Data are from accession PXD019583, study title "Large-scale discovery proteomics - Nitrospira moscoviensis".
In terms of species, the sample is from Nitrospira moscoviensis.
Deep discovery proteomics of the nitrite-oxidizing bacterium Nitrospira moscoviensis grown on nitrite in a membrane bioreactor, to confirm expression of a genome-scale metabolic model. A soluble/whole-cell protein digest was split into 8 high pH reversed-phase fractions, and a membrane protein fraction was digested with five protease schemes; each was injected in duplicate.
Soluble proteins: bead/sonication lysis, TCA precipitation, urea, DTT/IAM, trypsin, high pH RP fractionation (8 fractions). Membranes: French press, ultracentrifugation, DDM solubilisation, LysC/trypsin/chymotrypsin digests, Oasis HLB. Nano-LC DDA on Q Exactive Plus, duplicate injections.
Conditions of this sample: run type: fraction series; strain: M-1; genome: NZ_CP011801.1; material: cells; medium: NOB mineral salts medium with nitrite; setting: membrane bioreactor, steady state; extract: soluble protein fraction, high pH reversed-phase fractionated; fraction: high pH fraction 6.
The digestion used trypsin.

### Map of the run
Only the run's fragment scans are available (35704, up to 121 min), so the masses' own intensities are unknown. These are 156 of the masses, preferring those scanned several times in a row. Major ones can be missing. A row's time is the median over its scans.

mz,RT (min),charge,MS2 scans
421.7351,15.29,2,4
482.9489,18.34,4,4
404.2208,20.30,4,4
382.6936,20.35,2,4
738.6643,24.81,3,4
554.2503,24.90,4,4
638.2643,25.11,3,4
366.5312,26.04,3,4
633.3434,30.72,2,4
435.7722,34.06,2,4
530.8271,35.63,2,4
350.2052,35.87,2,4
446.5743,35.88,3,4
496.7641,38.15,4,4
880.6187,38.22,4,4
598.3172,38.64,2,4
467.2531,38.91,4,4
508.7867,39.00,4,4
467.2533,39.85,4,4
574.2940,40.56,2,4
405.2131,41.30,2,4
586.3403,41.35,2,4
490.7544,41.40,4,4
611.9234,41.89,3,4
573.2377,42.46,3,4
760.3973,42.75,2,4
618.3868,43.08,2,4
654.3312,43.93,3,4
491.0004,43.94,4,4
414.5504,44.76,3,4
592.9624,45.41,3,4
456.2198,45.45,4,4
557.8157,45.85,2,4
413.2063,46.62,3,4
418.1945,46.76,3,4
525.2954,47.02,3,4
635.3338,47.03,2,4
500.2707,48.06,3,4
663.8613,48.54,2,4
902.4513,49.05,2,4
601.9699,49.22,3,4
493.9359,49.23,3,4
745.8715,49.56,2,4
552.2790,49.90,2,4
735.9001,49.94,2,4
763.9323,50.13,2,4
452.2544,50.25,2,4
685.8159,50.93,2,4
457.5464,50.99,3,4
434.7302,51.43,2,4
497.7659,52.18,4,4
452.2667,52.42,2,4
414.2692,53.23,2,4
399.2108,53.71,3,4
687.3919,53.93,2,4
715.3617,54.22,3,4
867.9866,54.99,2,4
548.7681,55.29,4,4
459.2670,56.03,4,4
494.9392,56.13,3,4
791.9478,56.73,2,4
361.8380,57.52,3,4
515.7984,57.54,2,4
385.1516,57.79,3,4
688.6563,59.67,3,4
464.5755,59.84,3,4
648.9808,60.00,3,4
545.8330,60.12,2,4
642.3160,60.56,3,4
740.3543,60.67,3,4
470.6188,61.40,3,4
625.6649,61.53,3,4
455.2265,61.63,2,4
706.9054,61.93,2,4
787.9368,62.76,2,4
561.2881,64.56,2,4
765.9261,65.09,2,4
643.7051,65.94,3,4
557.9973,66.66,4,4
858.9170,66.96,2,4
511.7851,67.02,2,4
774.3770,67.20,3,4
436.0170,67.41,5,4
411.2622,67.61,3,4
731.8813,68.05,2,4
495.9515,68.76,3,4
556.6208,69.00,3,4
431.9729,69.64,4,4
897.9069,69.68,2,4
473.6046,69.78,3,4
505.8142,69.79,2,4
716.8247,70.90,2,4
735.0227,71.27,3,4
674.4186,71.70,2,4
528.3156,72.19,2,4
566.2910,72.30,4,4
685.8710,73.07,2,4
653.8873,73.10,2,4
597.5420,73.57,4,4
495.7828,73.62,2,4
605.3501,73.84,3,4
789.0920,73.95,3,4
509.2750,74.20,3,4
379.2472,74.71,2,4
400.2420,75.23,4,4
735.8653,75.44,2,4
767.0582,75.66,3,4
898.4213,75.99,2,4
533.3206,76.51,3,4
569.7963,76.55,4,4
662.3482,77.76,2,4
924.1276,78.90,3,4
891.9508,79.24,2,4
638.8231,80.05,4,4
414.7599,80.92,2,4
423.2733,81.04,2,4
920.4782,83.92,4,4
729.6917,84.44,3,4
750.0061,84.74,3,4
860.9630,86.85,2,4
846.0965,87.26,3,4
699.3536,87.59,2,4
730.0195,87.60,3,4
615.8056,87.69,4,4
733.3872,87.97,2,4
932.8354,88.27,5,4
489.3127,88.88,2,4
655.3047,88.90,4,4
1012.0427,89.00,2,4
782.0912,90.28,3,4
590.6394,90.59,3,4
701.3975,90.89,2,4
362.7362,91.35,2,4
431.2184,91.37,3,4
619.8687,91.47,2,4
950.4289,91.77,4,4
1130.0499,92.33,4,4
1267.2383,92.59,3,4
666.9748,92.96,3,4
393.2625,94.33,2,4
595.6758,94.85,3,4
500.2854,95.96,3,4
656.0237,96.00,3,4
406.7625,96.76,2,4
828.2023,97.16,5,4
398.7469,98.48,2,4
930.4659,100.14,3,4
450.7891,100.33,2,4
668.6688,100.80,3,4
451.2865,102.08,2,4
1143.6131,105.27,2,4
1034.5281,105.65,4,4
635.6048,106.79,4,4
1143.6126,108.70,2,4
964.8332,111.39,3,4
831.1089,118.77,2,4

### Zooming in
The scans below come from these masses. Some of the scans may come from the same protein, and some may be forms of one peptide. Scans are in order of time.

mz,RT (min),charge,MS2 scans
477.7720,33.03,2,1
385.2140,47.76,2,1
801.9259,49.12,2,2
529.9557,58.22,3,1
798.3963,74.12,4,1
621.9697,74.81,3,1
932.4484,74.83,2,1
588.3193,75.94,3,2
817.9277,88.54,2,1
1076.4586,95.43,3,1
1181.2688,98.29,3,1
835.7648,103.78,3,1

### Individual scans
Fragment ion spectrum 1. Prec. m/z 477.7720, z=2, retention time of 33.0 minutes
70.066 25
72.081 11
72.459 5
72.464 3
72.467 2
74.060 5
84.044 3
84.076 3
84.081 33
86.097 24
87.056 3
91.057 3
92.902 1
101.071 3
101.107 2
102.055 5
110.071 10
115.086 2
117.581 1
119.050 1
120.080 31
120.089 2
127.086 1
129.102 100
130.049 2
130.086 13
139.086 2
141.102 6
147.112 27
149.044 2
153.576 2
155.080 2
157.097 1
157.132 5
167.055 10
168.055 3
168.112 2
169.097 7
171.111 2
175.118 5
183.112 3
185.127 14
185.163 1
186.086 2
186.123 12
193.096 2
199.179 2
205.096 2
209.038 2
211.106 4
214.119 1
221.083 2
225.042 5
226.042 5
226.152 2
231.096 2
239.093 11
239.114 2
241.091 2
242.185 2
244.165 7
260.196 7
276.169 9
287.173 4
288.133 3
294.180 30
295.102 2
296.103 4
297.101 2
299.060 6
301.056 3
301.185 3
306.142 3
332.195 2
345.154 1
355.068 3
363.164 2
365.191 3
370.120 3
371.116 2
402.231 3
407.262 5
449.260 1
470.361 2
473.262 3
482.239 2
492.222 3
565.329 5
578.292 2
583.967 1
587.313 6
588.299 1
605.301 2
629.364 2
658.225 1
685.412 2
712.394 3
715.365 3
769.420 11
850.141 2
Leading candidate: GKGFGTFLK 0.99
Matched peaks: 129.102 -> y1-H2O | 84.081 -> immonium K-NH3 | 120.080 -> immonium F | 147.112 -> y1 | 86.097 -> immonium L/I | 130.086 -> y1-NH3 | 186.123 -> b2 | 769.420 -> y7 | 260.196 -> y2 | 169.097 -> b2-NH3 | 407.262 -> y3 | 74.060 -> immonium T | 565.329 -> y5 | 288.133 -> internal FGT-H2O | 712.394 -> y6 | 306.142 -> internal FGT | 101.107 -> immonium K | 168.112 -> b2-H2O | 363.164 -> internal GFGT | 242.185 -> y2-H2O | 449.260 -> y8²⁺

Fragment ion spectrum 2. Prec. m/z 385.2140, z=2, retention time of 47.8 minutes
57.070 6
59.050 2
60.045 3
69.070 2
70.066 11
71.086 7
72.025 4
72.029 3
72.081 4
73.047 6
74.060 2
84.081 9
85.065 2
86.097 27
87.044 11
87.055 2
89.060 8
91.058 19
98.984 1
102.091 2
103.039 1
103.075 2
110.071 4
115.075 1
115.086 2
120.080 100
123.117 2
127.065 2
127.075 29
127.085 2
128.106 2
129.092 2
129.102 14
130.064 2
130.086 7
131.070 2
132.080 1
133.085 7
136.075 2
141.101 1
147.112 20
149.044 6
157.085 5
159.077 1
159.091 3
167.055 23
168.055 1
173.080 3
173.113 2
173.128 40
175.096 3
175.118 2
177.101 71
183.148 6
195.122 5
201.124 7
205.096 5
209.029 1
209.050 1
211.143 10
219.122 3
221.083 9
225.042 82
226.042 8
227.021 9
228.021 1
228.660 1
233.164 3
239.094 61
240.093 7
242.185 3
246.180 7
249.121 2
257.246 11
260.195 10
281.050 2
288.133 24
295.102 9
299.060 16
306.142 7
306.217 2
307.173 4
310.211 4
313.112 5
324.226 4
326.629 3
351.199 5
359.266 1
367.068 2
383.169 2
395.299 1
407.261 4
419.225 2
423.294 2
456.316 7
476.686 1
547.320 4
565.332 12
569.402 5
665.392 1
Against scan 1, this peptide measures about 185.12 Da lighter. The peaks in common include that scan's y1, y2, y3 and y5.
Leading candidate: GFGTFLK 0.85
Matched peaks: 120.080 -> immonium F | 177.101 -> a2 | 86.097 -> immonium L/I | 288.133 -> internal FGT-H2O | 147.112 -> y1 | 129.102 -> y1-H2O | 565.332 -> y5 | 260.195 -> y2 | 84.081 -> immonium K-NH3 | 306.142 -> internal FGT | 130.086 -> y1-NH3 | 205.096 -> b2 | 547.320 -> y5-H2O | 407.261 -> y3 | 242.185 -> y2-H2O | 74.060 -> immonium T | 419.225 -> internal GTFL

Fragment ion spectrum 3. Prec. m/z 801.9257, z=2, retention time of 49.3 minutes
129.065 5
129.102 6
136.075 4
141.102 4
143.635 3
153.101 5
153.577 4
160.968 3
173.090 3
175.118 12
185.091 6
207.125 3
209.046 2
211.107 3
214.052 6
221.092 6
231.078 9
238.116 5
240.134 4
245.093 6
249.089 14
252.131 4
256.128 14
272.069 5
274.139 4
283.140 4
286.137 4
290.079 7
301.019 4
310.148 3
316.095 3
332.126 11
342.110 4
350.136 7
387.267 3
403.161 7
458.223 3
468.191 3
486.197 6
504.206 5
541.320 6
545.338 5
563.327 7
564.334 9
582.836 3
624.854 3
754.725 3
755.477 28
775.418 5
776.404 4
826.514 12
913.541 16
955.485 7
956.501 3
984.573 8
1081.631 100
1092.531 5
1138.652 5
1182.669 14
Leading candidate: ATTM(+15.99)TPASAPIGTLVR 0.99
Matched peaks: 1081.631 -> y11 | 755.477 -> y7 | 913.541 -> y9 | 1182.669 -> y12 | 249.089 -> internal TM(+15.99) | 256.128 -> b3-H2O | 826.514 -> y8 | 175.118 -> y1 | 332.126 -> internal TTM(+15.99)-H2O | 231.078 -> internal TM(+15.99)-H2O | 984.573 -> y10 | 350.136 -> internal TTM(+15.99) | 403.161 -> b4-H2O | 221.092 -> internal TM(+15.99)-CO | 541.320 -> y11²⁺ | 545.338 -> y5 | 504.206 -> b5-H2O | 274.139 -> b3 | 582.836 -> y12-H2O²⁺ | 458.223 -> b5-CH4SO | 173.090 -> b2 | 387.267 -> y3

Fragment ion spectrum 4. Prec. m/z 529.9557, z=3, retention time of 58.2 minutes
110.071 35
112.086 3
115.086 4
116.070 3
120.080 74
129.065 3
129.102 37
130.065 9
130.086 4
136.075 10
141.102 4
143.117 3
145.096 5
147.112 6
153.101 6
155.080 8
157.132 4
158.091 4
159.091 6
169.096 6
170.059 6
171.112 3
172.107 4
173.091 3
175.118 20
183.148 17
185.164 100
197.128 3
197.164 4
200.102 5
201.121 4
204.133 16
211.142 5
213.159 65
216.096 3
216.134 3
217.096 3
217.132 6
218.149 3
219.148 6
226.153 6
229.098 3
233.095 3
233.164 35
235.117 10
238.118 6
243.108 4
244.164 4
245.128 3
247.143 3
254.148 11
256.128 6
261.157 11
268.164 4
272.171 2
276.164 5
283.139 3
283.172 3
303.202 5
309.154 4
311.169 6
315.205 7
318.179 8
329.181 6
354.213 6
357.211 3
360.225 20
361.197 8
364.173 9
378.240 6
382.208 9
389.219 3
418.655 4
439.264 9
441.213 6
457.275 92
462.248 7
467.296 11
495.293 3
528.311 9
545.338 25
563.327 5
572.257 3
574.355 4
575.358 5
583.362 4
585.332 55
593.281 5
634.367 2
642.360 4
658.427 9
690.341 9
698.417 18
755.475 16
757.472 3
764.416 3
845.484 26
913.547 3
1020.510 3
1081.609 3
Leading candidate: ATTMTPASAPIGTLVR picked at isotope +1 0.80
Matched peaks: 457.275 -> y9²⁺ | 545.338 -> y5 | 175.118 -> y1 | 755.475 -> y7 | 658.427 -> y6 | 528.311 -> y5-NH3 | 155.080 -> b2-H2O | 378.240 -> y7²⁺ | 256.128 -> b3-H2O | 145.096 -> a2 | 158.091 -> y1-NH3 | 112.086 -> immonium R-NH3 | 913.547 -> y9 | 173.091 -> b2

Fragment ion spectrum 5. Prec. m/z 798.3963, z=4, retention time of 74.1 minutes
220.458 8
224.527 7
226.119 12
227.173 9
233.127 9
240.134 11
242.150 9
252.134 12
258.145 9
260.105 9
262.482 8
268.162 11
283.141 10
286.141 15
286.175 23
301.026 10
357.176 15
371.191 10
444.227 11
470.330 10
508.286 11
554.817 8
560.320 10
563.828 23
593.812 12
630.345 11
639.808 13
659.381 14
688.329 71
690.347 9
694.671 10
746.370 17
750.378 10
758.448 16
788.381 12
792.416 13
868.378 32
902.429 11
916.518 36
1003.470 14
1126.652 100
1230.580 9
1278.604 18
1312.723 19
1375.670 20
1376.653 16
Leading candidate: no reliable match
Several fragments fit a peptide of similar m/z: VALGEPIGTVVTLGNR/2 at m/z 798.46, with 659.381 -> y6 | 758.448 -> y7 | 916.518 -> y9 | 1126.652 -> y11 | 1312.723 -> y13

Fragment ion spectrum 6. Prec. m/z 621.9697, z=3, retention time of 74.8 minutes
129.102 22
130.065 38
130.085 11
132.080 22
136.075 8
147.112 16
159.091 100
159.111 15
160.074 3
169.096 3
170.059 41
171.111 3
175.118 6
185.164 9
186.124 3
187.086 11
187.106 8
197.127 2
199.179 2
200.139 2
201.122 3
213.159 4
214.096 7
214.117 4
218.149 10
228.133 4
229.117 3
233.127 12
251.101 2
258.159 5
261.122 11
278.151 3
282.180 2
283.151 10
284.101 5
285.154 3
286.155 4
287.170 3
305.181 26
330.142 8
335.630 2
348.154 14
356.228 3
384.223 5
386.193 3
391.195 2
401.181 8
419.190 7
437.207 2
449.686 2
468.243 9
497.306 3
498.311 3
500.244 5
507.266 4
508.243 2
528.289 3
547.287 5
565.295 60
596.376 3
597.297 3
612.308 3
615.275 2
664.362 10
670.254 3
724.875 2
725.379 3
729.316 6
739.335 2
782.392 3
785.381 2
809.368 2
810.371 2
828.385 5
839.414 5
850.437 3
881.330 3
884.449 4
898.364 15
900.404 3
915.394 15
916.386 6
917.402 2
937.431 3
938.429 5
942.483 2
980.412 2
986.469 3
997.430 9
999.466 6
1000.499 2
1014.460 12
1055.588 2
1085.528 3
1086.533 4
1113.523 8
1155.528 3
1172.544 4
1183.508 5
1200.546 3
Leading candidate: WNDDRIDVWVPYSAK 0.99
Matched peaks: 159.091 -> immonium W | 565.295 -> y5 | 305.181 -> y3 | 129.102 -> y1-H2O | 147.112 -> y1 | 915.394 -> b7 | 898.364 -> b7-NH3 | 348.154 -> internal PYS | 233.127 -> internal PY-CO | 1014.460 -> b8 | 261.122 -> internal PY | 130.085 -> y1-NH3 | 218.149 -> y2 | 664.362 -> y6 | 283.151 -> y5²⁺ | 997.430 -> b8-NH3 | 468.243 -> y4 | 136.075 -> immonium Y | 401.181 -> internal DVW | 330.142 -> internal PYS-H2O | 419.190 -> internal PYSA | 258.159 -> internal VW-CO | 839.414 -> y14²⁺ | 500.244 -> internal DDRI | 1183.508 -> b9-NH3 | 284.101 -> b2-NH3 | 547.287 -> y5-H2O | 286.155 -> internal VW | 1172.544 -> a9 | 1200.546 -> b9 | 287.170 -> y3-H2O | 725.379 -> y12²⁺+i | 201.122 -> y2-NH3 | 229.117 -> internal ID | 850.437 -> y7 | 782.392 -> y13²⁺ | 670.254 -> b5-NH3 | 986.469 -> a8 | 335.630 -> b5-NH3²⁺ | 200.139 -> y2-H2O | 724.875 -> y12²⁺ | 251.101 -> internal YS | 449.686 -> b7-NH3²⁺ | 197.127 -> internal VP

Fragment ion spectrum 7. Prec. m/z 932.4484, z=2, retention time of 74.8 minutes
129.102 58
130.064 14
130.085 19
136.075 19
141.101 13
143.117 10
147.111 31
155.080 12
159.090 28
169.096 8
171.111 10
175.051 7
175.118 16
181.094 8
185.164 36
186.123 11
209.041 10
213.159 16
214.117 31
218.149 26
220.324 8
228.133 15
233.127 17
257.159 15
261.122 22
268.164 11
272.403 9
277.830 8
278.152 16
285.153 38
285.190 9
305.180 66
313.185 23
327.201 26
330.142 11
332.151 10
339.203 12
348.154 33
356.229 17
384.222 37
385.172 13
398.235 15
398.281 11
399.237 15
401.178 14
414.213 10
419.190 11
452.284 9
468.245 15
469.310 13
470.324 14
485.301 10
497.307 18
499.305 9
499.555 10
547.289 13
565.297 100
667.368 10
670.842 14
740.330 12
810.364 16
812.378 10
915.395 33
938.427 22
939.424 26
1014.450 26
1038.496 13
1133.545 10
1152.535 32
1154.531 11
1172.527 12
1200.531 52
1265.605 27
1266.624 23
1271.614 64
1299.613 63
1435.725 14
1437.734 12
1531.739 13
Same neutral mass as scan 6, in a different charge state and at about the same time. Shared peaks include that scan's b7, b8, b9, y1, y2, y3, y4 and y5.
Leading candidate: WNDDRIDVWVPYSAK 0.99
Matched peaks: 565.297 -> y5 | 305.180 -> y3 | 1271.614 -> a10 | 1299.613 -> b10 | 129.102 -> y1-H2O | 1200.531 -> b9 | 348.154 -> internal PYS | 915.395 -> b7 | 147.111 -> y1 | 159.090 -> immonium W | 218.149 -> y2 | 1014.450 -> b8 | 136.075 -> immonium Y | 130.085 -> y1-NH3 | 468.245 -> y4 | 401.178 -> internal DVW | 547.289 -> y5-H2O | 419.190 -> internal PYSA | 330.142 -> internal PYS-H2O | 667.368 -> y11²⁺

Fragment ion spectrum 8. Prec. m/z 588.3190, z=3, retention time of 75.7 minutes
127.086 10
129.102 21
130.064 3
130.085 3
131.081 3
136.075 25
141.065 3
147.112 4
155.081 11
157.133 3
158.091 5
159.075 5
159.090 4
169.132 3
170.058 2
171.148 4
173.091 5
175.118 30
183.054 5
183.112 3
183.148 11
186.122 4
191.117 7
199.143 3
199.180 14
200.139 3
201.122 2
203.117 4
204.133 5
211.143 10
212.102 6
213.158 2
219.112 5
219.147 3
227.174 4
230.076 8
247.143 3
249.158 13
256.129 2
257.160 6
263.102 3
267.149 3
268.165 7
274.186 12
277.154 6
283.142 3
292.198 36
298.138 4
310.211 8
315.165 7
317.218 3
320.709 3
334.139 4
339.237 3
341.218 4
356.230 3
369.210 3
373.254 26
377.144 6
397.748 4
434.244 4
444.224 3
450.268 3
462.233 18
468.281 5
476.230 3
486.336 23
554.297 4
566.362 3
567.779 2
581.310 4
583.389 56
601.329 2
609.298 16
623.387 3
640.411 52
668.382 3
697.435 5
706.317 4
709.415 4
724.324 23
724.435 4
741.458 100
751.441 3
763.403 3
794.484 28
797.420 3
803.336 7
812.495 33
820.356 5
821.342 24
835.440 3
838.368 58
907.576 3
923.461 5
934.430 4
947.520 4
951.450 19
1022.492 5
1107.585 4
Leading candidate: KGEFFDNLATGPLVVR 0.99
Matched peaks: 741.458 -> y7 | 838.368 -> b7 | 583.389 -> y5 | 640.411 -> y6 | 292.198 -> y5²⁺ | 812.495 -> y8 | 175.118 -> y1 | 794.484 -> y8-H2O | 373.254 -> y3 | 821.342 -> b7-NH3 | 724.324 -> b6 | 486.336 -> y4 | 951.450 -> b8 | 462.233 -> b4 | 609.298 -> b5 | 274.186 -> y2 | 155.081 -> internal GP | 183.148 -> internal PL-CO | 211.143 -> internal PL | 127.086 -> internal GP-CO | 230.076 -> internal DN | 310.211 -> internal PLV | 315.165 -> b3 | 268.165 -> internal GPL | 257.160 -> y2-NH3 | 377.144 -> internal FDN | 923.461 -> a8 | 158.091 -> y1-NH3 | 1022.492 -> b9 | 159.075 -> internal TG | 820.356 -> b7-H2O | 173.091 -> internal AT | 397.748 -> y8-H2O²⁺ | 334.139 -> internal GEF | 706.317 -> b6-H2O | 298.138 -> b3-NH3 | 934.430 -> b8-NH3 | 186.122 -> b2 | 724.435 -> y7-NH3 | 171.148 -> internal VV-CO | 476.230 -> b8²⁺ | 263.102 -> internal FD | 320.709 -> y6²⁺ | 444.224 -> b4-H2O | 369.210 -> internal TGPL | 141.065 -> internal TG-H2O | 356.230 -> y3-NH3 | 131.081 -> internal TG-CO | 566.362 -> y5-NH3 | 199.143 -> internal VV | 623.387 -> y6-NH3 | 907.576 -> y9-H2O | 213.158 -> internal LV | 256.129 -> internal TGP

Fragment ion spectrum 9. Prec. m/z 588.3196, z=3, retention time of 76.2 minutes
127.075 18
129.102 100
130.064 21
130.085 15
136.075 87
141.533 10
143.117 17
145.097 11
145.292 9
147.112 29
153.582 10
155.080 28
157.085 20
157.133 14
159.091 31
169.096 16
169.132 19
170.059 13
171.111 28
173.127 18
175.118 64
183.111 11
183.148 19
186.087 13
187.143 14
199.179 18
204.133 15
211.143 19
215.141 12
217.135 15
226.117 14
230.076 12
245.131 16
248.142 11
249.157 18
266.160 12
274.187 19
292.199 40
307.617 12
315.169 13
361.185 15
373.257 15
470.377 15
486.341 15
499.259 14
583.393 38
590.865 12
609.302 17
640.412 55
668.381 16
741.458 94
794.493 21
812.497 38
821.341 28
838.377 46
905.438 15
Same precursor as scan 8 and at about the same time. The peaks in common include scan 8's y2, y3, y4, y5, y5²⁺, y6, y7 and y8.
Leading candidate: KGEFFDNLATGPLVVR 0.99
Matched peaks: 741.458 -> y7 | 175.118 -> y1 | 640.412 -> y6 | 838.377 -> b7 | 292.199 -> y5²⁺ | 583.393 -> y5 | 812.497 -> y8 | 821.341 -> b7-NH3 | 794.493 -> y8-H2O | 274.187 -> y2 | 609.302 -> b5 | 169.096 -> b2-NH3 | 373.257 -> y3 | 486.341 -> y4 | 315.169 -> b3

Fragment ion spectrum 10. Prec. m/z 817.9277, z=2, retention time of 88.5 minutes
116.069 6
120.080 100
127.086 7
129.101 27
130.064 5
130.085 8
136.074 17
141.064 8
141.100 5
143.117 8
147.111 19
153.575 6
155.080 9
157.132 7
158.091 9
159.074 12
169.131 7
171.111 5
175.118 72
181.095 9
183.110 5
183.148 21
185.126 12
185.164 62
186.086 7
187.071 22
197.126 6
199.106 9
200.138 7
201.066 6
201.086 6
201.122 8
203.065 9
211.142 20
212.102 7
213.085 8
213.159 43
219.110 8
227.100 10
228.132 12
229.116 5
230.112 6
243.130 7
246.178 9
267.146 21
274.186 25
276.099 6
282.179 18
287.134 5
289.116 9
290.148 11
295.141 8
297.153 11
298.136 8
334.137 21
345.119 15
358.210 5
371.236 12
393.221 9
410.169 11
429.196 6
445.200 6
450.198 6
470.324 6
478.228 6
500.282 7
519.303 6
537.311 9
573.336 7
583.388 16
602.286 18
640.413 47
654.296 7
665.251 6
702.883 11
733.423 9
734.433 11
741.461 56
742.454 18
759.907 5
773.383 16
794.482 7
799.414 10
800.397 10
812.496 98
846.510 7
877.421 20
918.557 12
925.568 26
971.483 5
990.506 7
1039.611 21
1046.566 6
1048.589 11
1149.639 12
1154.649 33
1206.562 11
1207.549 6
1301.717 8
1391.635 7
Relative to scan 8, the neutral mass is about 128.09 Da lighter. The peaks in common include that scan's y1, y2, y5, y6, y7 and y8. Shifted by that mass: that scan's b3 to 187.071 (b2 here), b4 to 334.137 (b3 here).
Leading candidate: GEFFDNLATGPLVVR 0.99
Matched peaks: 120.080 -> immonium F | 812.496 -> y8 | 175.118 -> y1 | 185.164 -> internal LV-CO | 741.461 -> y7 | 640.413 -> y6 | 213.159 -> internal LV | 1154.649 -> y11 | 925.568 -> y9 | 274.186 -> y2 | 187.071 -> b2 | 183.148 -> internal PL-CO | 334.137 -> b3 | 1039.611 -> y10 | 267.146 -> internal FF-CO | 211.142 -> internal PL | 583.388 -> y5 | 185.126 -> internal LA | 159.074 -> a2 | 371.236 -> y7²⁺ | 228.132 -> internal NL | 410.169 -> internal FFD | 158.091 -> y1-NH3 | 155.080 -> internal GP | 295.141 -> internal FF | 1301.717 -> y12 | 127.086 -> internal GP-CO | 157.132 -> internal LA-CO | 794.482 -> y8-H2O | 212.102 -> internal ATG-H2O | 200.138 -> internal NL-CO | 230.112 -> internal ATG

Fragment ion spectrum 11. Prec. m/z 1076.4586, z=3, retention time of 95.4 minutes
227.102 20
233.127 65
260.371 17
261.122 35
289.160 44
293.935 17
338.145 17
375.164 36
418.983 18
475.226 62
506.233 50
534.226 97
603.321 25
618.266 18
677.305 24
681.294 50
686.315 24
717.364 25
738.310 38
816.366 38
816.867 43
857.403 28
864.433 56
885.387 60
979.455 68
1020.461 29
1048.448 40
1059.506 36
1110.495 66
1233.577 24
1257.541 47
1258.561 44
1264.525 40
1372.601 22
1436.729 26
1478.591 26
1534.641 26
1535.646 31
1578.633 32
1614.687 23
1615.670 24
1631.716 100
Leading candidate: IN(-17.03)GEHFGFYSESGSTPYNFMDFNKGENR 0.70
Matched peaks: 1631.716 -> y13 | 534.226 -> b5 | 979.455 -> y8 | 1110.495 -> y9 | 233.127 -> internal PY-CO | 475.226 -> y4 | 885.387 -> b8 | 864.433 -> y7 | 681.294 -> b6 | 506.233 -> a5 | 289.160 -> y2 | 816.867 -> y13²⁺+i | 1048.448 -> b9 | 1264.525 -> b11 | 738.310 -> b7 | 816.366 -> y13²⁺ | 375.164 -> internal PYN | 261.122 -> internal PY | 1578.633 -> b15-H2O | 1478.591 -> b14-NH3 | 717.364 -> y6 | 603.321 -> y5 | 686.315 -> y11²⁺ | 677.305 -> y11-H2O²⁺ | 1614.687 -> y13-NH3

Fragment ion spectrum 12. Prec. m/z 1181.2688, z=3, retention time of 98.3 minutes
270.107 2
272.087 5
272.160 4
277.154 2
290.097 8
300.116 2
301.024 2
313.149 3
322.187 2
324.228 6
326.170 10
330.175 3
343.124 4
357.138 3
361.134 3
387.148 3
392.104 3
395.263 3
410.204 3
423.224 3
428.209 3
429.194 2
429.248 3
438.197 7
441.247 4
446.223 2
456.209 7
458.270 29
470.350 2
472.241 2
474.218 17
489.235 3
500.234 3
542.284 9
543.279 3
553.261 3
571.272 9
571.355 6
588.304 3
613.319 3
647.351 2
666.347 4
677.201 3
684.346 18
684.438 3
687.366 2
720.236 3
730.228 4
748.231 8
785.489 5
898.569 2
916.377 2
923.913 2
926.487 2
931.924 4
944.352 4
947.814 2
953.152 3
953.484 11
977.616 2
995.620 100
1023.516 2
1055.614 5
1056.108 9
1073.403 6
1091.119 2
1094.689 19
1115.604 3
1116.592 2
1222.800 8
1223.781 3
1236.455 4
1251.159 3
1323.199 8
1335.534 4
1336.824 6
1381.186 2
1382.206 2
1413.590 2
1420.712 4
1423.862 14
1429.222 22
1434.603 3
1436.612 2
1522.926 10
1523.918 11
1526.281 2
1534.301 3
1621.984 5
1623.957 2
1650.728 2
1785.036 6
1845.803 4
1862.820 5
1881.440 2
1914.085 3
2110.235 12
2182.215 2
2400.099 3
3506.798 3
Leading candidate: LASSDPLPDGSC(+57.02)C(+57.02)APVEYVVSNKVPLTLIPSVR picked at isotope +1 0.99
Matched peaks: 995.620 -> y9 | 458.270 -> y4 | 1429.222 -> y26²⁺ | 1094.689 -> y10 | 684.346 -> b7 | 474.218 -> b5 | 1423.862 -> y13 | 2110.235 -> y19 | 1523.918 -> y14+i | 326.170 -> internal DPL | 1522.926 -> y14 | 571.272 -> b6 | 1056.108 -> y19²⁺+i | 1323.199 -> y24²⁺ | 290.097 -> internal SSD | 1222.800 -> y11 | 456.209 -> b5-H2O | 324.228 -> internal LIP | 571.355 -> y5 | 1785.036 -> y16 | 1336.824 -> y12 | 1621.984 -> y15 | 272.087 -> internal SSD-H2O | 1055.614 -> y19²⁺ | 785.489 -> y7 | 1420.712 -> y26-NH3²⁺ | 666.347 -> b7-H2O | 272.160 -> b3 | 441.247 -> y4-NH3 | 361.134 -> internal ASSD | 423.224 -> internal DPLP | 1251.159 -> y22²⁺ | 553.261 -> b6-H2O | 588.304 -> internal PVEYV | 543.279 -> a6 | 1914.085 -> y17 | 387.148 -> internal SSDP | 489.235 -> internal PVEY | 684.438 -> y6 | 677.201 -> internal PDGSC(+57.02)C(+57.02) | 392.104 -> internal C(+57.02)C(+57.02)A | 357.138 -> internal PDGS | 1534.301 -> y28²⁺ | 330.175 -> internal SNK | 300.116 -> internal SDP | 898.569 -> y8 | 446.223 -> a5 | 270.107 -> internal PDG | 1091.119 -> y20²⁺ | 1413.590 -> b14-H2O | 977.616 -> y9-H2O | 687.366 -> internal PVEYVV

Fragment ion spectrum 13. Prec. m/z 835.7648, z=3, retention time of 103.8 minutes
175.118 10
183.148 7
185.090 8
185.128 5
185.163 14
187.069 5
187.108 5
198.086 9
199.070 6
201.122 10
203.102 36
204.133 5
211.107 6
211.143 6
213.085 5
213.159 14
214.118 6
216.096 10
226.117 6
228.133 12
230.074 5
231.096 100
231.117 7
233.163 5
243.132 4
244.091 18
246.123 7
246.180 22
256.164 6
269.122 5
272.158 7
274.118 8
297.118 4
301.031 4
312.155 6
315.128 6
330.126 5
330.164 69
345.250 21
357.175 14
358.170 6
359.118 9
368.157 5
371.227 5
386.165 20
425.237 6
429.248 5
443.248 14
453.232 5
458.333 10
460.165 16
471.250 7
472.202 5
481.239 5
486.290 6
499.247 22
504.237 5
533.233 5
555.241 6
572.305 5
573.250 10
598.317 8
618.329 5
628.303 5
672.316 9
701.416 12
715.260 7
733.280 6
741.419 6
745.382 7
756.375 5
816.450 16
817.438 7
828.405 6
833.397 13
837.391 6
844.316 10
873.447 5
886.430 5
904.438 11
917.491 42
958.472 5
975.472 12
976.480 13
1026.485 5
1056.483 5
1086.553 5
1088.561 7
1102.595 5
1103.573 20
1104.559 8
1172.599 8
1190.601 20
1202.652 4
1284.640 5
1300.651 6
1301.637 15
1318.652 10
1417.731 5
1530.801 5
Leading candidate: TEVLFN(+0.98)GAAALVQSWTDNEIVVK 0.95
Matched peaks: 231.096 -> b2 | 330.164 -> b3 | 917.491 -> y8 | 203.102 -> a2 | 246.180 -> y2 | 345.250 -> y3 | 1190.601 -> y10 | 1103.573 -> y9 | 244.091 -> internal NE | 816.450 -> y7 | 460.165 -> internal TDNE | 1301.637 -> y11-NH3 | 357.175 -> internal NEI | 185.163 -> internal VL-CO | 213.159 -> internal VL | 443.248 -> b4 | 833.397 -> b8 | 976.480 -> b10+i | 975.472 -> b10 | 228.133 -> internal VQ | 701.416 -> y6 | 904.438 -> b9 | 1318.652 -> y11 | 216.096 -> internal QS | 458.333 -> y4 | 359.118 -> internal DNE | 198.086 -> internal QS-H2O | 274.118 -> internal SW | 1172.599 -> y10-H2O | 1088.561 -> b11 | 246.123 -> internal SW-CO | 256.164 -> internal AAL | 214.118 -> internal AAA | 312.155 -> b3-H2O | 1300.651 -> y11-H2O | 425.237 -> b4-H2O | 315.128 -> internal N(+0.98)GAA | 185.128 -> internal AL | 572.305 -> b5-H2O | 213.085 -> b2-H2O | 1417.731 -> y12 | 1530.801 -> y13 | 230.074 -> internal DN | 886.430 -> b9-H2O | 1086.553 -> y9-NH3 | 472.202 -> internal DNEI | 243.132 -> internal EI

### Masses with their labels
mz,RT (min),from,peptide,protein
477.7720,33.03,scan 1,GKGFGTFLK,IPT/TIG domain-containing protein (A0A0K2GD69)
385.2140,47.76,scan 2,GFGTFLK,IPT/TIG domain-containing protein (A0A0K2GD69)
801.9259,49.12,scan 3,ATTM(+15.99)TPASAPIGTLVR,IPT/TIG domain-containing protein (A0A0K2GD69)
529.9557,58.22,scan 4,ATTMTPASAPIGTLVR picked at isotope +1 (uncertain),"IPT/TIG domain-containing protein (A0A0K2GD69), if the peptide is right"
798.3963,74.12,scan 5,unassigned,-
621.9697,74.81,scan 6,WNDDRIDVWVPYSAK,IPT/TIG domain-containing protein (A0A0K2GD69)
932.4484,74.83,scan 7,WNDDRIDVWVPYSAK,IPT/TIG domain-containing protein (A0A0K2GD69)
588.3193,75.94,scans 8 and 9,KGEFFDNLATGPLVVR,IPT/TIG domain-containing protein (A0A0K2GD69)
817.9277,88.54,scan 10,GEFFDNLATGPLVVR,IPT/TIG domain-containing protein (A0A0K2GD69)
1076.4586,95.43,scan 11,IN(-17.03)GEHFGFYSESGSTPYNFMDFNKGENR (uncertain),"IPT/TIG domain-containing protein (A0A0K2GD69), if the peptide is right"
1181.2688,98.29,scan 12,LASSDPLPDGSC(+57.02)C(+57.02)APVEYVVSNKVPLTLIPSVR picked at isotope +1,IPT/TIG domain-containing protein (A0A0K2GD69)
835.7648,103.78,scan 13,TEVLFN(+0.98)GAAALVQSWTDNEIVVK,IPT/TIG domain-containing protein (A0A0K2GD69)

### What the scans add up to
- Scans 1, 2, 3, 6, 7, 8, 9, 10, 12 and 13: 8 peptides of IPT/TIG domain-containing protein (NITMOv2_2480, A0A0K2GD69). These scans cover residues 183-215, 295-310, 351-365, 423-431, 469-491 and 503-518 of its 568 residues. Scans 4 and 11 may belong here too.